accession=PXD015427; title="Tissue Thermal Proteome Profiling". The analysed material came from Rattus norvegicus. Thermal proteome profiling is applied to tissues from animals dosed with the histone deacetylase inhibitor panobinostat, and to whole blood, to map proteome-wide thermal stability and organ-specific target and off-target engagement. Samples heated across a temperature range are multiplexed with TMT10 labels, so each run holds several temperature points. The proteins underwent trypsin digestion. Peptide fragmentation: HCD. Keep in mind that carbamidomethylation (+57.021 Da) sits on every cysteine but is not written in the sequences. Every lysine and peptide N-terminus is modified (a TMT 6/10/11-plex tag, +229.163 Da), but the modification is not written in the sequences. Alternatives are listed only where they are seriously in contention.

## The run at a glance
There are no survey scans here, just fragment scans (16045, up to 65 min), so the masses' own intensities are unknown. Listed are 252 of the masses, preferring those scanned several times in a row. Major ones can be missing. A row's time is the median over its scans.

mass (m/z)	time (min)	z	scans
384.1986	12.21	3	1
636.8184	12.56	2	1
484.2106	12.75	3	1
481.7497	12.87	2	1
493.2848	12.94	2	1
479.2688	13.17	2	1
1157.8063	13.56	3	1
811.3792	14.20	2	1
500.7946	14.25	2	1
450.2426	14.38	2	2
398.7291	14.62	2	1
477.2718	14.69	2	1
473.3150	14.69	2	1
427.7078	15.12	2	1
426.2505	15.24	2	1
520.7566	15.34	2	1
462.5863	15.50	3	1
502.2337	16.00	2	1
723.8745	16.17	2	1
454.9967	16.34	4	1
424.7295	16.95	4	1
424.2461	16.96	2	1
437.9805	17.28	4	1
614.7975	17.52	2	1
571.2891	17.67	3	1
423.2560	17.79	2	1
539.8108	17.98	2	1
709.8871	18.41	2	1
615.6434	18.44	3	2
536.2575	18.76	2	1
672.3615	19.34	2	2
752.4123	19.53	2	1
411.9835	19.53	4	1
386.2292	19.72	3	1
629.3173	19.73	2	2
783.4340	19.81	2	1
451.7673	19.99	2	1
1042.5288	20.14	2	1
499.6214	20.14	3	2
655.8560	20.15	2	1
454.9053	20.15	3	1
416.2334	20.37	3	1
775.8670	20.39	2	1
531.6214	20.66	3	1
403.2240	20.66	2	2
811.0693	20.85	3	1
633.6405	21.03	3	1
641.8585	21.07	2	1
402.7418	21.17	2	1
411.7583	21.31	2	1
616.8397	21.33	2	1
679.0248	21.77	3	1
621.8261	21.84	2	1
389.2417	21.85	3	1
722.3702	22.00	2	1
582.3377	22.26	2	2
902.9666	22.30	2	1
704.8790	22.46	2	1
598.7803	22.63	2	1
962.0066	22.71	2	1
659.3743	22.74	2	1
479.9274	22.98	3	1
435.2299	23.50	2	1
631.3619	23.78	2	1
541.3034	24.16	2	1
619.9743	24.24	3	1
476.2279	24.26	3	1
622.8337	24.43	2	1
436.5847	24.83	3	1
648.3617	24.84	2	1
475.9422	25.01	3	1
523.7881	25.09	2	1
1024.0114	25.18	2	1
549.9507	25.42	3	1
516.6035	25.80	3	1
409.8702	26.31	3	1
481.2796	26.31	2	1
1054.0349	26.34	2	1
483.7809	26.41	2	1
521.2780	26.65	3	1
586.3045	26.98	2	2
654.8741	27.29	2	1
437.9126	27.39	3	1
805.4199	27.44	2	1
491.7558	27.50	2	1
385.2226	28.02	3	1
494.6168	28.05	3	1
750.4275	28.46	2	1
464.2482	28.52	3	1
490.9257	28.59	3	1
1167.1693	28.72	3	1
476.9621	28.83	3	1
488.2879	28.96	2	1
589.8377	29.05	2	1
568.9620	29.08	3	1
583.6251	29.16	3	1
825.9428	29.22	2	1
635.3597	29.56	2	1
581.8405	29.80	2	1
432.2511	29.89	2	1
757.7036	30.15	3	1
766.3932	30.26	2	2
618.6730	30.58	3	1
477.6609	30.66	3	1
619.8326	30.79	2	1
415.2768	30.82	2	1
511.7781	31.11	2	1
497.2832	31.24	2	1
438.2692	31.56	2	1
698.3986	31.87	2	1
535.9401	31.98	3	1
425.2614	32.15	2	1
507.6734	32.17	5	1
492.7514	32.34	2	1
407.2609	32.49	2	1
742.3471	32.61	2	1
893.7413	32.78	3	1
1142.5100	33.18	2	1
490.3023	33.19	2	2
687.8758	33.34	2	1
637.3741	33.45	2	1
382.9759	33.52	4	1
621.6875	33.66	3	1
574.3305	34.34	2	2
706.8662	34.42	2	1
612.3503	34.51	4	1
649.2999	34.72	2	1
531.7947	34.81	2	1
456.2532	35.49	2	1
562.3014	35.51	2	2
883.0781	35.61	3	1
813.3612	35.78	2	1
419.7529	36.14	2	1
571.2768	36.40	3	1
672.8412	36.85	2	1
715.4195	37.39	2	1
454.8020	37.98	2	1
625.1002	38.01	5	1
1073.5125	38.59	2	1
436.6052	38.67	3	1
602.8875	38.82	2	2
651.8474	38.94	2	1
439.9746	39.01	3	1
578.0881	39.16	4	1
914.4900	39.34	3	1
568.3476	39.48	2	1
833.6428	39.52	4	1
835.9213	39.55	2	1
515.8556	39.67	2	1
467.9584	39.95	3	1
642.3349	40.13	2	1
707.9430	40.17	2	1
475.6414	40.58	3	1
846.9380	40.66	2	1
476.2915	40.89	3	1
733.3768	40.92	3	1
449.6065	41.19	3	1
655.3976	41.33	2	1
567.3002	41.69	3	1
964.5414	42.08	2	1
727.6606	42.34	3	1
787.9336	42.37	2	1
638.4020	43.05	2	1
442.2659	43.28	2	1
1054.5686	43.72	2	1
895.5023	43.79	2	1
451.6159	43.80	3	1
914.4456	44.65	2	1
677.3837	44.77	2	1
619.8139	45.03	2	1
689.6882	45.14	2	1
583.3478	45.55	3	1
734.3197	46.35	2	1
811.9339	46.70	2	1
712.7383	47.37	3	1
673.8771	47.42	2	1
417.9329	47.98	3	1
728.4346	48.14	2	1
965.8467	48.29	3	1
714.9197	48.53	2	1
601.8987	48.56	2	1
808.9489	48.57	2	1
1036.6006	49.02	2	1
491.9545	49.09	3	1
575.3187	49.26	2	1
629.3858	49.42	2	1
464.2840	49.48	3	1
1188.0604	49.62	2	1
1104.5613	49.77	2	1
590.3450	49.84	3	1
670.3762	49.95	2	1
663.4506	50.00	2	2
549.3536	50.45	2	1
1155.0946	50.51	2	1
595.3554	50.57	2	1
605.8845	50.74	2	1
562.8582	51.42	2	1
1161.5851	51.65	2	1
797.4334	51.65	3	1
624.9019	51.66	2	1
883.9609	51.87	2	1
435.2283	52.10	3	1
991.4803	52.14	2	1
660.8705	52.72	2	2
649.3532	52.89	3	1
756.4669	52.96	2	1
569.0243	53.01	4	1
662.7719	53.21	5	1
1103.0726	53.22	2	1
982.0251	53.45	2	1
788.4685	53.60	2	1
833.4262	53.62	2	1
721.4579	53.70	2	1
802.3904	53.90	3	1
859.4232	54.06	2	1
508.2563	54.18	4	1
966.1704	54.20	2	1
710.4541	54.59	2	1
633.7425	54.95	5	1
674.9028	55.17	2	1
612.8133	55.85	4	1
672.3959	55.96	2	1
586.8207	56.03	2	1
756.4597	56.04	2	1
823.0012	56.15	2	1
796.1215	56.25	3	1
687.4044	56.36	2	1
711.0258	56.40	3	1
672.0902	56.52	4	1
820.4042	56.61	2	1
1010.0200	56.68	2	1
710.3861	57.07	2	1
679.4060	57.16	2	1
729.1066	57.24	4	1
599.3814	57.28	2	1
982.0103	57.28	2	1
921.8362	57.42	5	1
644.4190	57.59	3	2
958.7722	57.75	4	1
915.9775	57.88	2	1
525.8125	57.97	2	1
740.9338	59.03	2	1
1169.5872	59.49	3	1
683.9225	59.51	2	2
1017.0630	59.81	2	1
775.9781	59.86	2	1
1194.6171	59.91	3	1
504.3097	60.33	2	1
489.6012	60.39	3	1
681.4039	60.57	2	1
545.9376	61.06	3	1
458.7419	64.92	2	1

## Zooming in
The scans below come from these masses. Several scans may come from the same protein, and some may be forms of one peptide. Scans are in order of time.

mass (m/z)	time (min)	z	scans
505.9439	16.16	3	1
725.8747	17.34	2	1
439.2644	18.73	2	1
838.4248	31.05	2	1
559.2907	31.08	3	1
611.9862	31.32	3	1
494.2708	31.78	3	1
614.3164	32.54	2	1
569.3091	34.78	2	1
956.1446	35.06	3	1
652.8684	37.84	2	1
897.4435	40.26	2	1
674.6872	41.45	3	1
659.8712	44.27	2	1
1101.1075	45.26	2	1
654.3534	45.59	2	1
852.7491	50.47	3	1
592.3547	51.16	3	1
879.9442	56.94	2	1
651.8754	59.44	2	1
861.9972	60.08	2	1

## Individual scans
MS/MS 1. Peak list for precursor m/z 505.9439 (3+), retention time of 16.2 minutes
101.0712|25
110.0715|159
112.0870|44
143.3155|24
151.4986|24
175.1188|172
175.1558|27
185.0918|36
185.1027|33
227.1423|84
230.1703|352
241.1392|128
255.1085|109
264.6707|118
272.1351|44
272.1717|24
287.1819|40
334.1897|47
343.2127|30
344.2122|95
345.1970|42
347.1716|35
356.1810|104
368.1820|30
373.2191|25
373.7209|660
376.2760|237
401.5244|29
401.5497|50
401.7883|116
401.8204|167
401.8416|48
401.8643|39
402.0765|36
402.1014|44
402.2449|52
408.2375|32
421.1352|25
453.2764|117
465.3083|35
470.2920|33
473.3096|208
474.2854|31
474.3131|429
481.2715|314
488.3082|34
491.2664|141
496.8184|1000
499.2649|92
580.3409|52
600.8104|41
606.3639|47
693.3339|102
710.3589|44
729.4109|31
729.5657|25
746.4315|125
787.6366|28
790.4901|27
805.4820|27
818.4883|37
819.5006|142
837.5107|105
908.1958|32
Interpretation: NHVSENTEK (prob. 0.55)
Fragment assignments:
ion	m/z
y1	376.2760
y3	606.3639
b1	344.2122
b2	481.2715
b2(2+)	241.1392
b3	580.3409
b4(2+)	334.1897
a2	453.2764
imm H	110.0715
tag ion	230.1703

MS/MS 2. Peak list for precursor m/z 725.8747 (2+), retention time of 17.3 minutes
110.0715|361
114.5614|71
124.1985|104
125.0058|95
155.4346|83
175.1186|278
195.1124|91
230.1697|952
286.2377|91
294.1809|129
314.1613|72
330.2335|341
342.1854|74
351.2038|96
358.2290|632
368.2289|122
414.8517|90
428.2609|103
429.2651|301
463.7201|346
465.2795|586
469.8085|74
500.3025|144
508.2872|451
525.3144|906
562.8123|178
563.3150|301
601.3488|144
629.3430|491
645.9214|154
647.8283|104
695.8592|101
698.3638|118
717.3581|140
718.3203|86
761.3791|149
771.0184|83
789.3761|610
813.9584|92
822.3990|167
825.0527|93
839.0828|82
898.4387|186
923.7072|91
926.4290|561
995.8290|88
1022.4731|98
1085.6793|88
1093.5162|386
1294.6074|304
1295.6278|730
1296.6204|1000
Interpretation: QAAECHPPVGR (prob. 0.99)
Fragment assignments:
ion	m/z
y1	175.1186
y4	428.2609
y5	525.3144
y7	822.3990
y9	1022.4731
y10	1093.5162
b1	358.2290
b2	429.2651
b3	500.3025
b4	629.3430
b5	789.3761
b6	926.4290
b6(2+)	463.7201
y5-NH3	508.2872
a1	330.2335
a4	601.3488
a5	761.3791
a6	898.4387
precursor-NH3(2+)	717.3581
internal-PP	195.1124
internal-PPV	294.1809
internal-PPVG	351.2038
imm H	110.0715
tag ion	230.1697

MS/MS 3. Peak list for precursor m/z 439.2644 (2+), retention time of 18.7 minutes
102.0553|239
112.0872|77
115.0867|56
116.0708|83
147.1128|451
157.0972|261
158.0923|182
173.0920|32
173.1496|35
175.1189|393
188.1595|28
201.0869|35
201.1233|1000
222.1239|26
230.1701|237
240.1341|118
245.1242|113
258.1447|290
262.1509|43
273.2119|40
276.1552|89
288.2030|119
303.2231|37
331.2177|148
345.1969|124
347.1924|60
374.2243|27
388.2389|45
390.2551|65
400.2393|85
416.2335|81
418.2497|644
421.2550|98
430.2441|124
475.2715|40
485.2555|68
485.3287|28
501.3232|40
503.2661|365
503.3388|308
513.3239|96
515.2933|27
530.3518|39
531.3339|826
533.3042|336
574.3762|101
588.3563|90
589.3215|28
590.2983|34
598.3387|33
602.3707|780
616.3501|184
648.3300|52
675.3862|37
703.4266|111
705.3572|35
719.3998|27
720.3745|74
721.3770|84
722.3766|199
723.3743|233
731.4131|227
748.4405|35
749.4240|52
Interpretation: unidentified

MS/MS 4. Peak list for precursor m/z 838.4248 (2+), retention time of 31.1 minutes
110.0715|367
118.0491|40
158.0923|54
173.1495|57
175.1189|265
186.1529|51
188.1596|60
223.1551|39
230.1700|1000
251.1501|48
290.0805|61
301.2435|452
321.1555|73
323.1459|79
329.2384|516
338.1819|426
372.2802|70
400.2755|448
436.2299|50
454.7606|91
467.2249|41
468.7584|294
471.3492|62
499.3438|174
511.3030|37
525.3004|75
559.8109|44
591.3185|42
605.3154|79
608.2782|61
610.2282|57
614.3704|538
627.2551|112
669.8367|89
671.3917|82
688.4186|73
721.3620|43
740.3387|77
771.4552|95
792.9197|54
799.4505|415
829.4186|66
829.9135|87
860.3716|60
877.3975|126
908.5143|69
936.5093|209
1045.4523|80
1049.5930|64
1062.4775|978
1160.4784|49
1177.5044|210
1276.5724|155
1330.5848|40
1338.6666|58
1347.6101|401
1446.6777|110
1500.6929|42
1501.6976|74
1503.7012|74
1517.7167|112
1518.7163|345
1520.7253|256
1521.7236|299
Interpretation: VAVDGQHICEYR (prob. 0.99)
Fragment assignments:
ion	m/z
y1	175.1189
y2	338.1819
y3	467.2249
y4	627.2551
y5	740.3387
y6	877.3975
y8	1062.4775
y9	1177.5044
y10	1276.5724
y11	1347.6101
b1	329.2384
b2	400.2755
b3	499.3438
b4	614.3704
b5	671.3917
b6	799.4505
b7	936.5093
b7(2+)	468.7584
b8	1049.5930
b8(2+)	525.3004
b9(2+)	605.3154
b10	1338.6666
b10(2+)	669.8367
y1-NH3	158.0923
y2-NH3	321.1555
y4-NH3	610.2282
y6-NH3	860.3716
y8-NH3	1045.4523
y9-NH3	1160.4784
y11-NH3	1330.5848
a1	301.2435
a2	372.2802
a3	471.3492
a6	771.4552
a7	908.5143
precursor-H2O(2+)	829.4186
precursor-NH3(2+)	829.9135
internal-HI-CO	223.1551
internal-HI	251.1501
internal-CE	290.0805
internal-GQH	323.1459
internal-GQHI	436.2299
imm H	110.0715
tag ion	230.1700

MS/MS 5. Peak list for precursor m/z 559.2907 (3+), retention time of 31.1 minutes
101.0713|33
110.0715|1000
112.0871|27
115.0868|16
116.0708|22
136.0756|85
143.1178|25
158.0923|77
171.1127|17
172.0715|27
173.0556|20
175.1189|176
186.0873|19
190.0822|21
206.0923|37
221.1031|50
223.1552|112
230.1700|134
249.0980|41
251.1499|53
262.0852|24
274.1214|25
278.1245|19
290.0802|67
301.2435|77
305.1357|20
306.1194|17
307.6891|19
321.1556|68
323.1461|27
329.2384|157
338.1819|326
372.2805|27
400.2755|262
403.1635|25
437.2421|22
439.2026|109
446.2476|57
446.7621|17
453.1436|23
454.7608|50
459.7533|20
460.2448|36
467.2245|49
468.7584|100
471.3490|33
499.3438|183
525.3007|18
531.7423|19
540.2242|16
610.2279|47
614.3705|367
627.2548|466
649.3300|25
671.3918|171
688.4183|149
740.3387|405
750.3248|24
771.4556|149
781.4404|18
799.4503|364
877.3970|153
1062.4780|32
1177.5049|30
The same neutral mass as scan 4, at another charge and at about the same time. Recurring here: scan 4's y1, y2, y3, y4, y5, y6, y8 and y9.
Interpretation: VAVDGQHICEYR (prob. 0.90)
Fragment assignments:
ion	m/z
y1	175.1189
y2	338.1819
y3	467.2245
y4	627.2548
y5	740.3387
y6	877.3970
y6(2+)	439.2026
y8	1062.4780
y8(2+)	531.7423
y9	1177.5049
b1	329.2384
b2	400.2755
b3	499.3438
b4	614.3705
b5	671.3918
b6	799.4503
b7(2+)	468.7584
b8(2+)	525.3007
y1-NH3	158.0923
y2-NH3	321.1556
y4-NH3	610.2279
b6-H2O	781.4404
b7-H2O(2+)	459.7533
b7-NH3(2+)	460.2448
a1	301.2435
a2	372.2805
a3	471.3490
a6	771.4556
internal-AV-CO	143.1178
internal-AV	171.1127
internal-DG	173.0556
internal-GQ	186.0873
internal-HI-CO	223.1552
internal-HI	251.1499
internal-CE-CO	262.0852
internal-IC	274.1214
internal-CE	290.0802
internal-GQH	323.1461
internal-ICE	403.1635
internal-CEY	453.1436
internal-HICE	540.2242
imm Q	101.0713
imm H	110.0715
imm R-NH3	112.0871
imm Y	136.0756
tag ion	230.1700

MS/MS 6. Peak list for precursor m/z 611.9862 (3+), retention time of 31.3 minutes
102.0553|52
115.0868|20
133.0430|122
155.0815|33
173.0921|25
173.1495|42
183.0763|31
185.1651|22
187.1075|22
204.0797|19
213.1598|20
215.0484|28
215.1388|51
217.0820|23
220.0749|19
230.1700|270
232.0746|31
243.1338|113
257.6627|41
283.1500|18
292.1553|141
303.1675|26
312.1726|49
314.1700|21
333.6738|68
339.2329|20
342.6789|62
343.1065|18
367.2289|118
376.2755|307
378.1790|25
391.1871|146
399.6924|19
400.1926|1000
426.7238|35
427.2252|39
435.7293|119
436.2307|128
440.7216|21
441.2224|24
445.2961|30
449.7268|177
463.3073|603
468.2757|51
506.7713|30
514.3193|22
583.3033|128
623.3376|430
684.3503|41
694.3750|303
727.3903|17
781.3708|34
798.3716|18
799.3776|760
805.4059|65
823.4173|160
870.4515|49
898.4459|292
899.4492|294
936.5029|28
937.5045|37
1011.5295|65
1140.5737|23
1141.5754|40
Interpretation: HTDTDVLEACSK (prob. 0.99)
Fragment assignments:
ion	m/z
y1	376.2755
y2	463.3073
y3	623.3376
y3(2+)	312.1726
y4	694.3750
y5	823.4173
y6	936.5029
b1	367.2289
b2	468.2757
b3	583.3033
b3(2+)	292.1553
b4	684.3503
b4(2+)	342.6789
b5	799.3776
b5(2+)	400.1926
b6	898.4459
b6(2+)	449.7268
b7	1011.5295
b8	1140.5737
y2-H2O	445.2961
y3-H2O(2+)	303.1675
y5-H2O	805.4059
b3-H2O(2+)	283.1500
b4-H2O(2+)	333.6738
b5-H2O	781.3708
b5-H2O(2+)	391.1871
b6-H2O(2+)	440.7216
a1	339.2329
a6	870.4515
internal-VL-CO	185.1651
internal-AC-CO	204.0797
internal-VL	213.1598
internal-LE-CO	215.1388
internal-TD	217.0820
internal-AC	232.0746
internal-LE	243.1338
internal-LEA	314.1700
imm E	102.0553
imm C(cam)	133.0430
tag ion	230.1700
b6 isotope	899.4492

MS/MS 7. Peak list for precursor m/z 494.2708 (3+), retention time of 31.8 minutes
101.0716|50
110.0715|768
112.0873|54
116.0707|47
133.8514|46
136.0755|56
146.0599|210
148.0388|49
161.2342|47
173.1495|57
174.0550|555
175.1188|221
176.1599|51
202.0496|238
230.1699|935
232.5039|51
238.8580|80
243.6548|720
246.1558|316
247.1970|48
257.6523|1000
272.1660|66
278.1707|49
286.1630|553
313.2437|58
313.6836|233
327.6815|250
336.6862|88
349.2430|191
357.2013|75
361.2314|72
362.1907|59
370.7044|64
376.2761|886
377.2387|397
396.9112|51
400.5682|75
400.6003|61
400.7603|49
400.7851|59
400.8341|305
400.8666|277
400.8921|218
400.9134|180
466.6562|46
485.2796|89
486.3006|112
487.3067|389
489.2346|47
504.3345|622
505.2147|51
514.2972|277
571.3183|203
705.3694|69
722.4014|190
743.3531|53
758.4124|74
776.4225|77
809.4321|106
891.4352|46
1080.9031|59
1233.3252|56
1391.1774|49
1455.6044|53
Interpretation: FHGTSW[+31.9898]QK (prob. 0.90)
Fragment assignments:
ion	m/z
y1	376.2761
y2	504.3345
y3	722.4014
y4	809.4321
b1	377.2387
b2	514.2972
b2(2+)	257.6523
b3	571.3183
b3(2+)	286.1630
b4(2+)	336.6862
b6(2+)	489.2346
y2-NH3	487.3067
y3-NH3	705.3694
b4-H2O(2+)	327.6815
a1	349.2430
a2	486.3006
imm Q	101.0716
imm H	110.0715
tag ion	230.1699

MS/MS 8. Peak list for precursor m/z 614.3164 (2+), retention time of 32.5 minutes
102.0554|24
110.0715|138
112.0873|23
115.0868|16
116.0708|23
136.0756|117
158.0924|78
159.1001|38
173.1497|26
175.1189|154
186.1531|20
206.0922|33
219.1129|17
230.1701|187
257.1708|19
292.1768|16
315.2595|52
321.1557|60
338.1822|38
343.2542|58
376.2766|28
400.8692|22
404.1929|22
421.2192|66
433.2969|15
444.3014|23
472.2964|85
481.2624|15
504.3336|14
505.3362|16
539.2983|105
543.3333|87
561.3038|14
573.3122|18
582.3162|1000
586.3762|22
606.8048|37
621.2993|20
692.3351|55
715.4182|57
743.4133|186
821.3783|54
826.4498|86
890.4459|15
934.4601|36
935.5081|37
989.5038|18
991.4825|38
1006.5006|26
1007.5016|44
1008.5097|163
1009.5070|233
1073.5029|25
Interpretation: LEAAEM[+15.9949]YR (prob. 0.99)
Fragment assignments:
ion	m/z
y1	175.1189
y2	338.1822
b1	343.2542
b2	472.2964
b3	543.3333
b5	743.4133
b6	890.4459
y1-NH3	158.0924
y2-NH3	321.1557
y3-CH4SO	421.2192
y5-CH4SO	621.2993
y6-CH4SO	692.3351
y7-CH4SO	821.3783
b6-CH4SO	826.4498
a1	315.2595
a2	444.3014
a5	715.4182
precursor-CH4SO(2+)	582.3162
imm E	102.0554
imm R-NH3	112.0873
imm Y	136.0756
tag ion	230.1701

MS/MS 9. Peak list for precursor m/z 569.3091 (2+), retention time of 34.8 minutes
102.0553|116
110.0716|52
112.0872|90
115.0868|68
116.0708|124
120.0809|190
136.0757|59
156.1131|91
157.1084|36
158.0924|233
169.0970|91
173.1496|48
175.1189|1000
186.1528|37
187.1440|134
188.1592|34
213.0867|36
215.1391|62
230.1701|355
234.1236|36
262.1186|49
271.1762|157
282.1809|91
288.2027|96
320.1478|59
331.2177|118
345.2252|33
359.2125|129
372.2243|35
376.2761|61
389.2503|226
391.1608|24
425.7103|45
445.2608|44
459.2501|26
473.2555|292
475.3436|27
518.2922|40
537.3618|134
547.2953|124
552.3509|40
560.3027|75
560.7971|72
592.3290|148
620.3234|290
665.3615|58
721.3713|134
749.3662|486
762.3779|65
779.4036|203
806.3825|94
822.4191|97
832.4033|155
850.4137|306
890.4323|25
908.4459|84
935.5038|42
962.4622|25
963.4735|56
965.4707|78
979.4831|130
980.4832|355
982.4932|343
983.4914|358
Interpretation: ENFETLR (prob. 0.99)
Fragment assignments:
ion	m/z
y1	175.1189
y2	288.2027
y3	389.2503
y4	518.2922
y5	665.3615
y6	779.4036
b1	359.2125
b2	473.2555
b3	620.3234
b4	749.3662
b5	850.4137
y1-H2O	157.1084
y1-NH3	158.0924
y2-NH3	271.1762
y3-NH3	372.2243
y6-NH3	762.3779
b5-H2O	832.4033
a1	331.2177
a2	445.2608
a3	592.3290
a4	721.3713
a5	822.4191
precursor-H2O(2+)	560.3027
precursor-NH3(2+)	560.7971
internal-TL-CO	187.1440
internal-TL	215.1391
internal-NF-CO	234.1236
internal-NF	262.1186
internal-NFE	391.1608
imm E	102.0553
imm R-NH3	112.0872
imm F	120.0809
tag ion	230.1701

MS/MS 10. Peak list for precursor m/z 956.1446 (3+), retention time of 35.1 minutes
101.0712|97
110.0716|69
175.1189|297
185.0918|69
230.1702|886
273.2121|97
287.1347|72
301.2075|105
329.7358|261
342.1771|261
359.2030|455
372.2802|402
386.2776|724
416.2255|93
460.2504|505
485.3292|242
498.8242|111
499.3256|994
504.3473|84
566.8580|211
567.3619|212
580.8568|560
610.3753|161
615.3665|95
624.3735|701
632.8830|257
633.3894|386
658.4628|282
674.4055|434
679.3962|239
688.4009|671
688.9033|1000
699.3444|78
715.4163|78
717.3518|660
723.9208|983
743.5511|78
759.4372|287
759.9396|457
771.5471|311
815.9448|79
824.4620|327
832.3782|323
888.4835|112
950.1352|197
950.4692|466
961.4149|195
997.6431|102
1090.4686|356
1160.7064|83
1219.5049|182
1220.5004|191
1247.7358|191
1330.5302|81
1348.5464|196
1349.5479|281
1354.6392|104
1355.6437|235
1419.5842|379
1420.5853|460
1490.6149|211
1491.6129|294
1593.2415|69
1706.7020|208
Interpretation: AKLPEYSQAAEEEEDQETPSR via the M+1 peak (prob. 0.99)
Fragment assignments:
ion	m/z
y1	175.1189
y3	359.2030
y4	460.2504
y6	717.3518
y7	832.3782
y8	961.4149
y9	1090.4686
y10	1219.5049
y11	1348.5464
y12	1419.5842
y13	1490.6149
b1	301.2075
b2	658.4628
b2(2+)	329.7358
b3	771.5471
b3(2+)	386.2776
b5	997.6431
b5(2+)	499.3256
b6	1160.7064
b6(2+)	580.8568
b7	1247.7358
b7(2+)	624.3735
b8(2+)	688.4009
b9(2+)	723.9208
b10(2+)	759.4372
b12(2+)	888.4835
y3-NH3	342.1771
y6-H2O	699.3444
y11-H2O	1330.5302
b7-H2O(2+)	615.3665
b8-H2O(2+)	679.3962
a1	273.2121
a3	743.5511
precursor-NH3(3+)	950.1352
internal-PS	185.0918
internal-SQA	287.1347
imm Q	101.0712
tag ion	230.1702
b8(2+) isotope	688.9033
b10(2+) isotope	759.9396
precursor-NH3(3+) isotope	950.4692
y10 isotope	1220.5004
y11 isotope	1349.5479
y12 isotope	1420.5853
y13 isotope	1491.6129

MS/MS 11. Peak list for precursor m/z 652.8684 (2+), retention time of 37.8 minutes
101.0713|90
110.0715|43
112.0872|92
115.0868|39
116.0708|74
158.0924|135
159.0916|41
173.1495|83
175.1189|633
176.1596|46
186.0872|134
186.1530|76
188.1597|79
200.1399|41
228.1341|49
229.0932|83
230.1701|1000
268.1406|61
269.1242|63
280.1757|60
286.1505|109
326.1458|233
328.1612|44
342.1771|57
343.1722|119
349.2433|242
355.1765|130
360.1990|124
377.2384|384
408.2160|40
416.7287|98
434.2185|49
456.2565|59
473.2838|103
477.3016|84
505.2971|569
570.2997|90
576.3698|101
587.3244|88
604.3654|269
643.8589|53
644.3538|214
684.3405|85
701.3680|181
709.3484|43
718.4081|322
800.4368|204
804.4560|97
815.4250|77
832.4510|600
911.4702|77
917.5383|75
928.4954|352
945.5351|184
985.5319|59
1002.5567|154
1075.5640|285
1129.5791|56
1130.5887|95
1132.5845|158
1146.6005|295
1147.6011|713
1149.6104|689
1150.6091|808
Interpretation: FQVNNLGQR (prob. 0.99)
Fragment assignments:
ion	m/z
y1	175.1189
y3	360.1990
y4	473.2838
y5	587.3244
y6	701.3680
y7	800.4368
y8	928.4954
b1	377.2384
b2	505.2971
b3	604.3654
b4	718.4081
b5	832.4510
b6	945.5351
b7	1002.5567
y1-NH3	158.0924
y2-NH3	286.1505
y3-NH3	343.1722
y4-NH3	456.2565
y5-NH3	570.2997
y6-NH3	684.3405
y8-NH3	911.4702
b5-NH3	815.4250
b7-NH3	985.5319
a1	349.2433
a2	477.3016
a3	576.3698
a5	804.4560
a6	917.5383
precursor-H2O(2+)	643.8589
precursor-NH3(2+)	644.3538
internal-GQ	186.0872
internal-QV-CO	200.1399
internal-QV	228.1341
internal-NN	229.0932
internal-VNN	328.1612
internal-QVN	342.1771
imm Q	101.0713
imm R-NH3	112.0872
tag ion	230.1701

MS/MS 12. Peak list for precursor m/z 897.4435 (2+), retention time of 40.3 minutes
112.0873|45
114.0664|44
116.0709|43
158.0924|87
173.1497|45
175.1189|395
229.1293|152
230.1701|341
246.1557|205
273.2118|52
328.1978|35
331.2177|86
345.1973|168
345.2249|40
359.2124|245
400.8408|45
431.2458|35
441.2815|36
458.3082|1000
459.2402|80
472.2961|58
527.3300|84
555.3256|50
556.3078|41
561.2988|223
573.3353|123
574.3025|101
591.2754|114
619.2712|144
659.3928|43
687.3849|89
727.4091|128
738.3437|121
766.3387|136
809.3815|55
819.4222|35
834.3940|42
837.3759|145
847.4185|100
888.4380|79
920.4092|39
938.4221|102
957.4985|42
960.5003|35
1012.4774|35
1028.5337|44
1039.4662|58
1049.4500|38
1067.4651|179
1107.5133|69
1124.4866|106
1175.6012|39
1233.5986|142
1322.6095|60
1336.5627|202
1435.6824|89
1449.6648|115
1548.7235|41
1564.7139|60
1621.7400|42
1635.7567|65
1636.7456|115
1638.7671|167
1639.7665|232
Interpretation: DNCFATEGPNLVAR via the M+1 peak (prob. 0.90)
Fragment assignments:
ion	m/z
y1	175.1189
y2	246.1557
y3	345.2249
y4	458.3082
b1	345.1973
b2	459.2402
b3	619.2712
b4	766.3387
b5	837.3759
b6	938.4221
b7	1067.4651
b8	1124.4866
y1-NH3	158.0924
y2-NH3	229.1293
y3-NH3	328.1978
y4-NH3	441.2815
y5-NH3	555.3256
b6-H2O	920.4092
b7-H2O	1049.4500
a2	431.2458
a3	591.2754
a4	738.3437
a5	809.3815
a7	1039.4662
precursor-NH3(2+)	888.4380
imm R-NH3	112.0873
tag ion	230.1701
Looks chimeric with: ETNLCLSADVSEAR (2+), giving y5 561.2988, b3 574.3025, b4 687.3849, y8 834.3940, b5 847.4185, b6 960.5003, y10 1107.5133, b9 1233.5986, y13 1435.6824

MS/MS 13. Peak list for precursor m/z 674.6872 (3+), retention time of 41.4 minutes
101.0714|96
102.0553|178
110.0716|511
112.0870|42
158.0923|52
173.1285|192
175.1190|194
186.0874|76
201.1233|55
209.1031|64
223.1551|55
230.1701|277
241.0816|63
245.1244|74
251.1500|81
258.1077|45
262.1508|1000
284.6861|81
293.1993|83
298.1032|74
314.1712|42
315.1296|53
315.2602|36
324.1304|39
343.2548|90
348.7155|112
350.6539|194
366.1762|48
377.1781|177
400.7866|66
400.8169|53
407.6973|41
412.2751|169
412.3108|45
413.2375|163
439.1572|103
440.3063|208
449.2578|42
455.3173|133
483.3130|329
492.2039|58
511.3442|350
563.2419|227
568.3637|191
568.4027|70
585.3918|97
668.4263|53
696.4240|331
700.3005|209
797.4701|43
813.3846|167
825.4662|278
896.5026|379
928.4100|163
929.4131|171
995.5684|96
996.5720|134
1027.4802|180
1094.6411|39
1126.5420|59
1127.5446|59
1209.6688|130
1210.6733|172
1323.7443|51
Interpretation: PLAGQEAVVDLHADDSR (prob. 0.99)
Fragment assignments:
ion	m/z
y1	175.1190
y2	262.1508
y3	377.1781
y4	492.2039
y5	563.2419
y6	700.3005
y6(2+)	350.6539
y7	813.3846
y8	928.4100
y9	1027.4802
y10	1126.5420
b2	440.3063
b3	511.3442
b4	568.3637
b5	696.4240
b6	825.4662
b7	896.5026
b8	995.5684
b9	1094.6411
b10	1209.6688
y1-NH3	158.0923
y2-NH3	245.1244
a2	412.3108
a5	668.4263
a6	797.4701
internal-GQ	186.0874
internal-HA	209.1031
internal-LH-CO	223.1551
internal-LH	251.1500
internal-QE	258.1077
internal-VVD	314.1712
internal-GQE	315.1296
internal-HAD	324.1304
internal-DLH	366.1762
internal-HADD	439.1572
imm Q	101.0714
imm E	102.0553
imm H	110.0716
imm R-NH3	112.0870
tag ion	230.1701
y8 isotope	929.4131
y10 isotope	1127.5446
b10 isotope	1210.6733

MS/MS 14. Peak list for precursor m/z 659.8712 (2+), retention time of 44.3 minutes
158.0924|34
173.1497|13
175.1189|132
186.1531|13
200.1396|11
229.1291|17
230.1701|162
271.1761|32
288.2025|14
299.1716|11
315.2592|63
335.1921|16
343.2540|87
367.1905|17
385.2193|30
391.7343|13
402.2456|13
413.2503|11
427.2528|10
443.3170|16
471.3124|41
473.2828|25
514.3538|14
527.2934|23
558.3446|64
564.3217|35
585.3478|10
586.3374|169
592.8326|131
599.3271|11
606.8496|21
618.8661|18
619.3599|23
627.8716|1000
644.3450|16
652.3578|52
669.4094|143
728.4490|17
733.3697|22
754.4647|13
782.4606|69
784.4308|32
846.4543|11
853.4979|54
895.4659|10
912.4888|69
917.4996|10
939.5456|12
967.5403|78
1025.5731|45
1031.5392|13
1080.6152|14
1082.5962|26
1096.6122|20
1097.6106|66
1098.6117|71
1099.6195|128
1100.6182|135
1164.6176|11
Interpretation: LQDM[+15.9949]LANLR (prob. 0.99)
Fragment assignments:
ion	m/z
y1	175.1189
y2	288.2025
y3	402.2456
y4	473.2828
b1	343.2540
b2	471.3124
b3	586.3374
b4	733.3697
b5	846.4543
b6	917.4996
b7	1031.5392
y1-NH3	158.0924
y2-NH3	271.1761
y3-NH3	385.2193
y7-CH4SO	784.4308
y8-CH4SO	912.4888
b5-CH4SO	782.4606
b6-CH4SO	853.4979
b7-CH4SO	967.5403
a1	315.2592
a2	443.3170
a3	558.3446
precursor-CH4SO(2+)	627.8716
internal-LAN	299.1716
tag ion	230.1701

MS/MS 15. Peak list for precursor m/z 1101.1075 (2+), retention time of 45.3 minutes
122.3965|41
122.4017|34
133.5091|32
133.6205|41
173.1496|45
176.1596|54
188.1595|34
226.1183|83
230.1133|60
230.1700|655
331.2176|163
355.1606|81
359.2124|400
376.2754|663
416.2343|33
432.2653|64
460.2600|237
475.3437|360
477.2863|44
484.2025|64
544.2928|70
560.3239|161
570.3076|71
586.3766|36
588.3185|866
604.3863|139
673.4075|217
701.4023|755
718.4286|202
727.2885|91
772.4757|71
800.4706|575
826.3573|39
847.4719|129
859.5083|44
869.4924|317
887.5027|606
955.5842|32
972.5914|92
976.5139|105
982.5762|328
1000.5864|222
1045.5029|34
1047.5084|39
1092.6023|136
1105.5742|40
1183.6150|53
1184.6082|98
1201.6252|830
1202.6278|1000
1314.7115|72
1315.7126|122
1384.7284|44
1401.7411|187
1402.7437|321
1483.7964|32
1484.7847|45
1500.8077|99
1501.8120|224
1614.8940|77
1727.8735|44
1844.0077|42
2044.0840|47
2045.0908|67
Interpretation: ETQIVSLPQEENEVK (prob. 0.99)
Fragment assignments:
ion	m/z
y1	376.2754
y2	475.3437
y3	604.3863
y4	718.4286
y5	847.4719
y6	976.5139
y8	1201.6252
y9	1314.7115
y10	1401.7411
y11	1500.8077
b1	359.2124
b2	460.2600
b3	588.3185
b4	701.4023
b5	800.4706
b6	887.5027
b7	1000.5864
y3-H2O	586.3766
y8-H2O	1183.6150
y8-NH3	1184.6082
b3-H2O	570.3076
b6-H2O	869.4924
b7-H2O	982.5762
a1	331.2176
a2	432.2653
a3	560.3239
a4	673.4075
a5	772.4757
a6	859.5083
a7	972.5914
precursor-NH3(2+)	1092.6023
internal-PQ	226.1183
internal-TQ	230.1133
internal-PQE	355.1606
internal-PQEE	484.2025
internal-PQEENE	727.2885
tag ion	230.1700
y8 isotope	1202.6278

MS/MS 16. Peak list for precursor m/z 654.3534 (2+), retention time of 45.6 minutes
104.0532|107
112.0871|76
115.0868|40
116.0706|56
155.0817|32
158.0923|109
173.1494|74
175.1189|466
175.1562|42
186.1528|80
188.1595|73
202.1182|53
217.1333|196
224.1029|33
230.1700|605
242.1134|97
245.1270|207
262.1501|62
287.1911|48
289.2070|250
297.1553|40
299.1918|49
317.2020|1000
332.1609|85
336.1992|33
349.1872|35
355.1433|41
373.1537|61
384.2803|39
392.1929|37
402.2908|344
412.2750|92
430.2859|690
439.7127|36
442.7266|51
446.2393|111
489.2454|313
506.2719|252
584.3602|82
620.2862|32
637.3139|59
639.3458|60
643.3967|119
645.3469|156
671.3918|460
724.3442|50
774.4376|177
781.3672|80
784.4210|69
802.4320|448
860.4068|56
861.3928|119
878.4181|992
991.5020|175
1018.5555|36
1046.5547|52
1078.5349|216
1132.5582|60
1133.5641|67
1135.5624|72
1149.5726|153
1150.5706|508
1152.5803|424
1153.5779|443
Interpretation: SLPGSMPFSR (prob. 0.99)
Fragment assignments:
ion	m/z
y1	175.1189
y2	262.1501
y4	506.2719
y5	637.3139
y6	724.3442
y7	781.3672
y8	878.4181
y8(2+)	439.7127
y9	991.5020
b1	317.2020
b2	430.2859
b4	584.3602
b5	671.3918
b6	802.4320
b8	1046.5547
y1-NH3	158.0923
y2-NH3	245.1270
y3-NH3	392.1929
y4-NH3	489.2454
y5-NH3	620.2862
y8-H2O	860.4068
y8-NH3	861.3928
b2-H2O	412.2750
b6-H2O	784.4210
a1	289.2070
a2	402.2908
a5	643.3967
a6	774.4376
a8	1018.5555
precursor-H2O(2+)	645.3469
internal-PG	155.0817
internal-PGS-H2O	224.1029
internal-PGS	242.1134
internal-PFS	332.1609
internal-PGSM	373.1537
imm M	104.0532
imm R-NH3	112.0871
tag ion	230.1700

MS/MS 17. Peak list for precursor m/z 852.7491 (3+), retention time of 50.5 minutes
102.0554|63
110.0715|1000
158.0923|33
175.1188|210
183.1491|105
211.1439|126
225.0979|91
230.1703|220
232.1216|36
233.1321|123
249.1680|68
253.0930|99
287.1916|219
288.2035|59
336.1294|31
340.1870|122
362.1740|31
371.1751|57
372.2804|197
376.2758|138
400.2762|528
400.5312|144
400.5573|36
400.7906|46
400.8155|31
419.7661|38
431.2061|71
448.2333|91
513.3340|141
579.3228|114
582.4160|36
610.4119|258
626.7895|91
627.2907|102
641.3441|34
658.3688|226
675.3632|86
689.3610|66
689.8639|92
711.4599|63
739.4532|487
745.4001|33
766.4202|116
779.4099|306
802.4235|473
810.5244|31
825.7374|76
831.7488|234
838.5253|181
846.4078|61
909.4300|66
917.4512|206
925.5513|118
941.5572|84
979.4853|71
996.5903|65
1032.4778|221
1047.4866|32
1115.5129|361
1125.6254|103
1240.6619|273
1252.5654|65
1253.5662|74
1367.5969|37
Interpretation: GLPLEVSAEDHM[+15.9949]DDGSPICLR (prob. 0.99)
Fragment assignments:
ion	m/z
y1	175.1188
y2	288.2035
y3	448.2333
y5	658.3688
y6	745.4001
y7	802.4235
y8	917.4512
y9	1032.4778
b1	287.1916
b2	400.2762
b4	610.4119
b5	739.4532
b6	838.5253
b7	925.5513
b8	996.5903
b9	1125.6254
b10	1240.6619
b11(2+)	689.3610
y1-NH3	158.0923
y3-NH3	431.2061
y5-NH3	641.3441
y10-CH4SO	1115.5129
y11-CH4SO	1252.5654
y12-CH4SO	1367.5969
a2	372.2804
a4	582.4160
a5	711.4599
a6	810.5244
internal-LP-CO	183.1491
internal-LP	211.1439
internal-DH-CO	225.0979
internal-DH	253.0930
internal-PLE	340.1870
internal-PIC	371.1751
imm E	102.0554
imm H	110.0715
tag ion	230.1703
b11(2+) isotope	689.8639
y11-CH4SO isotope	1253.5662

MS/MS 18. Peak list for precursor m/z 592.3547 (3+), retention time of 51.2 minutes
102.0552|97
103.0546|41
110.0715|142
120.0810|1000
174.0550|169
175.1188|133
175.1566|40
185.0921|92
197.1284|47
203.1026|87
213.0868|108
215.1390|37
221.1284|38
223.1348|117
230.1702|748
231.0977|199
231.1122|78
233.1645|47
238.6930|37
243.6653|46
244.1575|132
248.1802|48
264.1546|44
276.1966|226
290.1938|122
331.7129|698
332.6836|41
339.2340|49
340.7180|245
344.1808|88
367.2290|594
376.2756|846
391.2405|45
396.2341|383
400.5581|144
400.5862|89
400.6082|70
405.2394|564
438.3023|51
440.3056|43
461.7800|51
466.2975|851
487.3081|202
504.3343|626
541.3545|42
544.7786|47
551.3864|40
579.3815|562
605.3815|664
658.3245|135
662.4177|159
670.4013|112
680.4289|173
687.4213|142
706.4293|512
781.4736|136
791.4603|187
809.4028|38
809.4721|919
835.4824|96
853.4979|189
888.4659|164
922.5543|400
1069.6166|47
Interpretation: HVITELFTTQK (prob. 0.99)
Fragment assignments:
ion	m/z
y1	376.2756
y2	504.3343
y3	605.3815
y4	706.4293
y5	853.4979
b1	367.2290
b2	466.2975
b3	579.3815
b3(2+)	290.1938
b4	680.4289
b4(2+)	340.7180
b5	809.4721
b5(2+)	405.2394
b6	922.5543
b6(2+)	461.7800
b7	1069.6166
y2-NH3	487.3081
y2-NH3(2+)	244.1575
y5-H2O	835.4824
b4-H2O	662.4177
b4-H2O(2+)	331.7129
b5-H2O	791.4603
b5-H2O(2+)	396.2341
a1	339.2340
a2	438.3023
a3	551.3864
a5	781.4736
internal-TT-H2O	185.0921
internal-IT-H2O	197.1284
internal-TT	203.1026
internal-TE-H2O	213.0868
internal-IT	215.1390
internal-TE	231.0977
internal-ITE	344.1808
imm E	102.0552
imm H	110.0715
imm F	120.0810
tag ion	230.1702

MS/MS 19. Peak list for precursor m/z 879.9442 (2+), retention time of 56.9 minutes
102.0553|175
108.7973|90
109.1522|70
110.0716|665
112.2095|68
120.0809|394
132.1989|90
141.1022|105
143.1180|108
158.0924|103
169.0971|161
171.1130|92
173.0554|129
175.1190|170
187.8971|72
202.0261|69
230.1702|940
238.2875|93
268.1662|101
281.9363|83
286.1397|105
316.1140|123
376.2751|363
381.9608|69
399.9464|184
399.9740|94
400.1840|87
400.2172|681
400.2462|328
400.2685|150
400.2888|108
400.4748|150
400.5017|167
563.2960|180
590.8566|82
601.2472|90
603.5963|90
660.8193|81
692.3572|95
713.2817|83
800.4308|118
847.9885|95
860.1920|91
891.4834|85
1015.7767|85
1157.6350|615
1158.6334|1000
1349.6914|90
Interpretation: unknown

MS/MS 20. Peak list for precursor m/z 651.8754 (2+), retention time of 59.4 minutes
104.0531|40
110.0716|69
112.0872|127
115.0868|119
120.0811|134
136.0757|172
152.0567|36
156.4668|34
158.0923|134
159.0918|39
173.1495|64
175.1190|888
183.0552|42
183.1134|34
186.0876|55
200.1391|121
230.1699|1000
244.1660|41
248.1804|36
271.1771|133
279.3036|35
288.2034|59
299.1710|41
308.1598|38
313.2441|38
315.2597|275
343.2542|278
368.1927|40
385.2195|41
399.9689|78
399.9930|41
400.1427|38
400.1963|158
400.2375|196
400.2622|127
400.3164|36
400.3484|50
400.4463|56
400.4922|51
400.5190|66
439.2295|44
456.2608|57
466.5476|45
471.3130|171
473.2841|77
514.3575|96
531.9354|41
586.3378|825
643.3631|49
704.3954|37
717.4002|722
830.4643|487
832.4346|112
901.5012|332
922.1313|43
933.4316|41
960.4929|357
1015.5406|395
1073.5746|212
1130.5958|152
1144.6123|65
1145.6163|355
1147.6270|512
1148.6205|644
Relative to scan 14, the neutral mass is about 15.99 Da lighter. Recurring here: that scan's b1, b2, b3, y1, y2 and y4. Moved by the same mass: scan 14's b5 to 830.4643, b6 to 901.5012, b7 to 1015.5406.
Interpretation: LQDMLANLR (prob. 0.99)
Fragment assignments:
ion	m/z
y1	175.1190
y2	288.2034
y4	473.2841
y7	832.4346
y8	960.4929
b1	343.2542
b2	471.3130
b3	586.3378
b5	830.4643
b6	901.5012
b7	1015.5406
y1-NH3	158.0923
y2-NH3	271.1771
y3-NH3	385.2195
y4-NH3	456.2608
a1	315.2597
precursor-NH3(2+)	643.3631
internal-AN	186.0876
internal-LAN	299.1710
imm M	104.0531
imm R-NH3	112.0872
tag ion	230.1699

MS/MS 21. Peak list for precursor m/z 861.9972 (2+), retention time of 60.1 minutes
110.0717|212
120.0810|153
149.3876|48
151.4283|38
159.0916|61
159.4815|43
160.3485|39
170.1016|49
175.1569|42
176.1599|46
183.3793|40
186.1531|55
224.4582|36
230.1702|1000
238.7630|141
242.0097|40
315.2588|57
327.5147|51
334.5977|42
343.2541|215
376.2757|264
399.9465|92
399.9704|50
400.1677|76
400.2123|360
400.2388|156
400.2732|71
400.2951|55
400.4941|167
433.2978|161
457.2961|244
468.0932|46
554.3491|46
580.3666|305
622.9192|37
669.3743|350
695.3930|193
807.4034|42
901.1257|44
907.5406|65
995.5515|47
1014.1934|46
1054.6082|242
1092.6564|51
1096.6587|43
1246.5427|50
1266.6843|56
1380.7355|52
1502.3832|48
Interpretation: LNPN[+0.9840]FLVDFGK (prob. 0.99)
Fragment assignments:
ion	m/z
y1	376.2757
y2	433.2978
y3	580.3666
y4	695.3930
y6	907.5406
y7	1054.6082
y9	1266.6843
y10	1380.7355
b1	343.2541
b2	457.2961
b3	554.3491
b4	669.3743
a1	315.2588
imm F	120.0810
tag ion	230.1702

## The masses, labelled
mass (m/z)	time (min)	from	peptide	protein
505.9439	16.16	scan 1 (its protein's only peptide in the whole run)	NHVSENTEK (uncertain)	Cenpc, if the peptide is right (rests on one peptide)
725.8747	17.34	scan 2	QAAECHPPVGR	Stag2
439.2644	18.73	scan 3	unlabelled	-
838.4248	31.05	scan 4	VAVDGQHICEYR	a variant or close relative of Lgals5
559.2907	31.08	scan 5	VAVDGQHICEYR	a variant or close relative of Lgals5
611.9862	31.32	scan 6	HTDTDVLEACSK	Stag2
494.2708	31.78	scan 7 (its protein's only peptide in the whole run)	FHGTSW[+31.9898]QK	Cd1d (rests on one peptide)
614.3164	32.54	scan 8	LEAAEM[+15.9949]YR	Umps
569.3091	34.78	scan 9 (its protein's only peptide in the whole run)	ENFETLR	Pbdc1 (rests on one peptide)
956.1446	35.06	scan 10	AKLPEYSQAAEEEEDQETPSR via the M+1 peak	Acin1
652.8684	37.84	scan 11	FQVNNLGQR	Itgax
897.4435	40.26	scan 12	DNCFATEGPNLVAR via the M+1 peak	Alb
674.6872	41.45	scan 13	PLAGQEAVVDLHADDSR	Acin1
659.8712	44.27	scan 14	LQDM[+15.9949]LANLR	Strn
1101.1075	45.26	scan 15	ETQIVSLPQEENEVK	Acin1
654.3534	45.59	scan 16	SLPGSMPFSR	Lgals5
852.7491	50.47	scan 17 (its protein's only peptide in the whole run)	GLPLEVSAEDHM[+15.9949]DDGSPICLR	Oplah (rests on one peptide)
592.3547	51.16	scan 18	HVITELFTTQK	Itgax
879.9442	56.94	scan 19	unlabelled	-
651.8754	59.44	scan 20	LQDMLANLR	Strn
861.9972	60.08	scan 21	LNPN[+0.9840]FLVDFGK	Selenbp1

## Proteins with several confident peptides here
- Scans 2 and 6: 2 peptides of Cohesin subunit SA (Stag2, A0A0G2K4D9). These scans cover residues 531-541 and 623-634 of its 1268 residues.
- Scans 4, 5 and 16: 2 peptides of Galectin-5 (Lgals5, P47967) or of its close relatives.
- Scans 10, 13 and 15: 3 peptides of Apoptotic chromatin condensation inducer in the nucleus (Acin1, E9PST5). These scans cover residues 236-256, 362-376 and 881-897 of its 1339 residues.
- Scans 11 and 18: 2 peptides of Integrin subunit alpha X (Itgax, A0A8I5ZWP3). These scans cover residues 234-244 and 964-972 of its 1182 residues.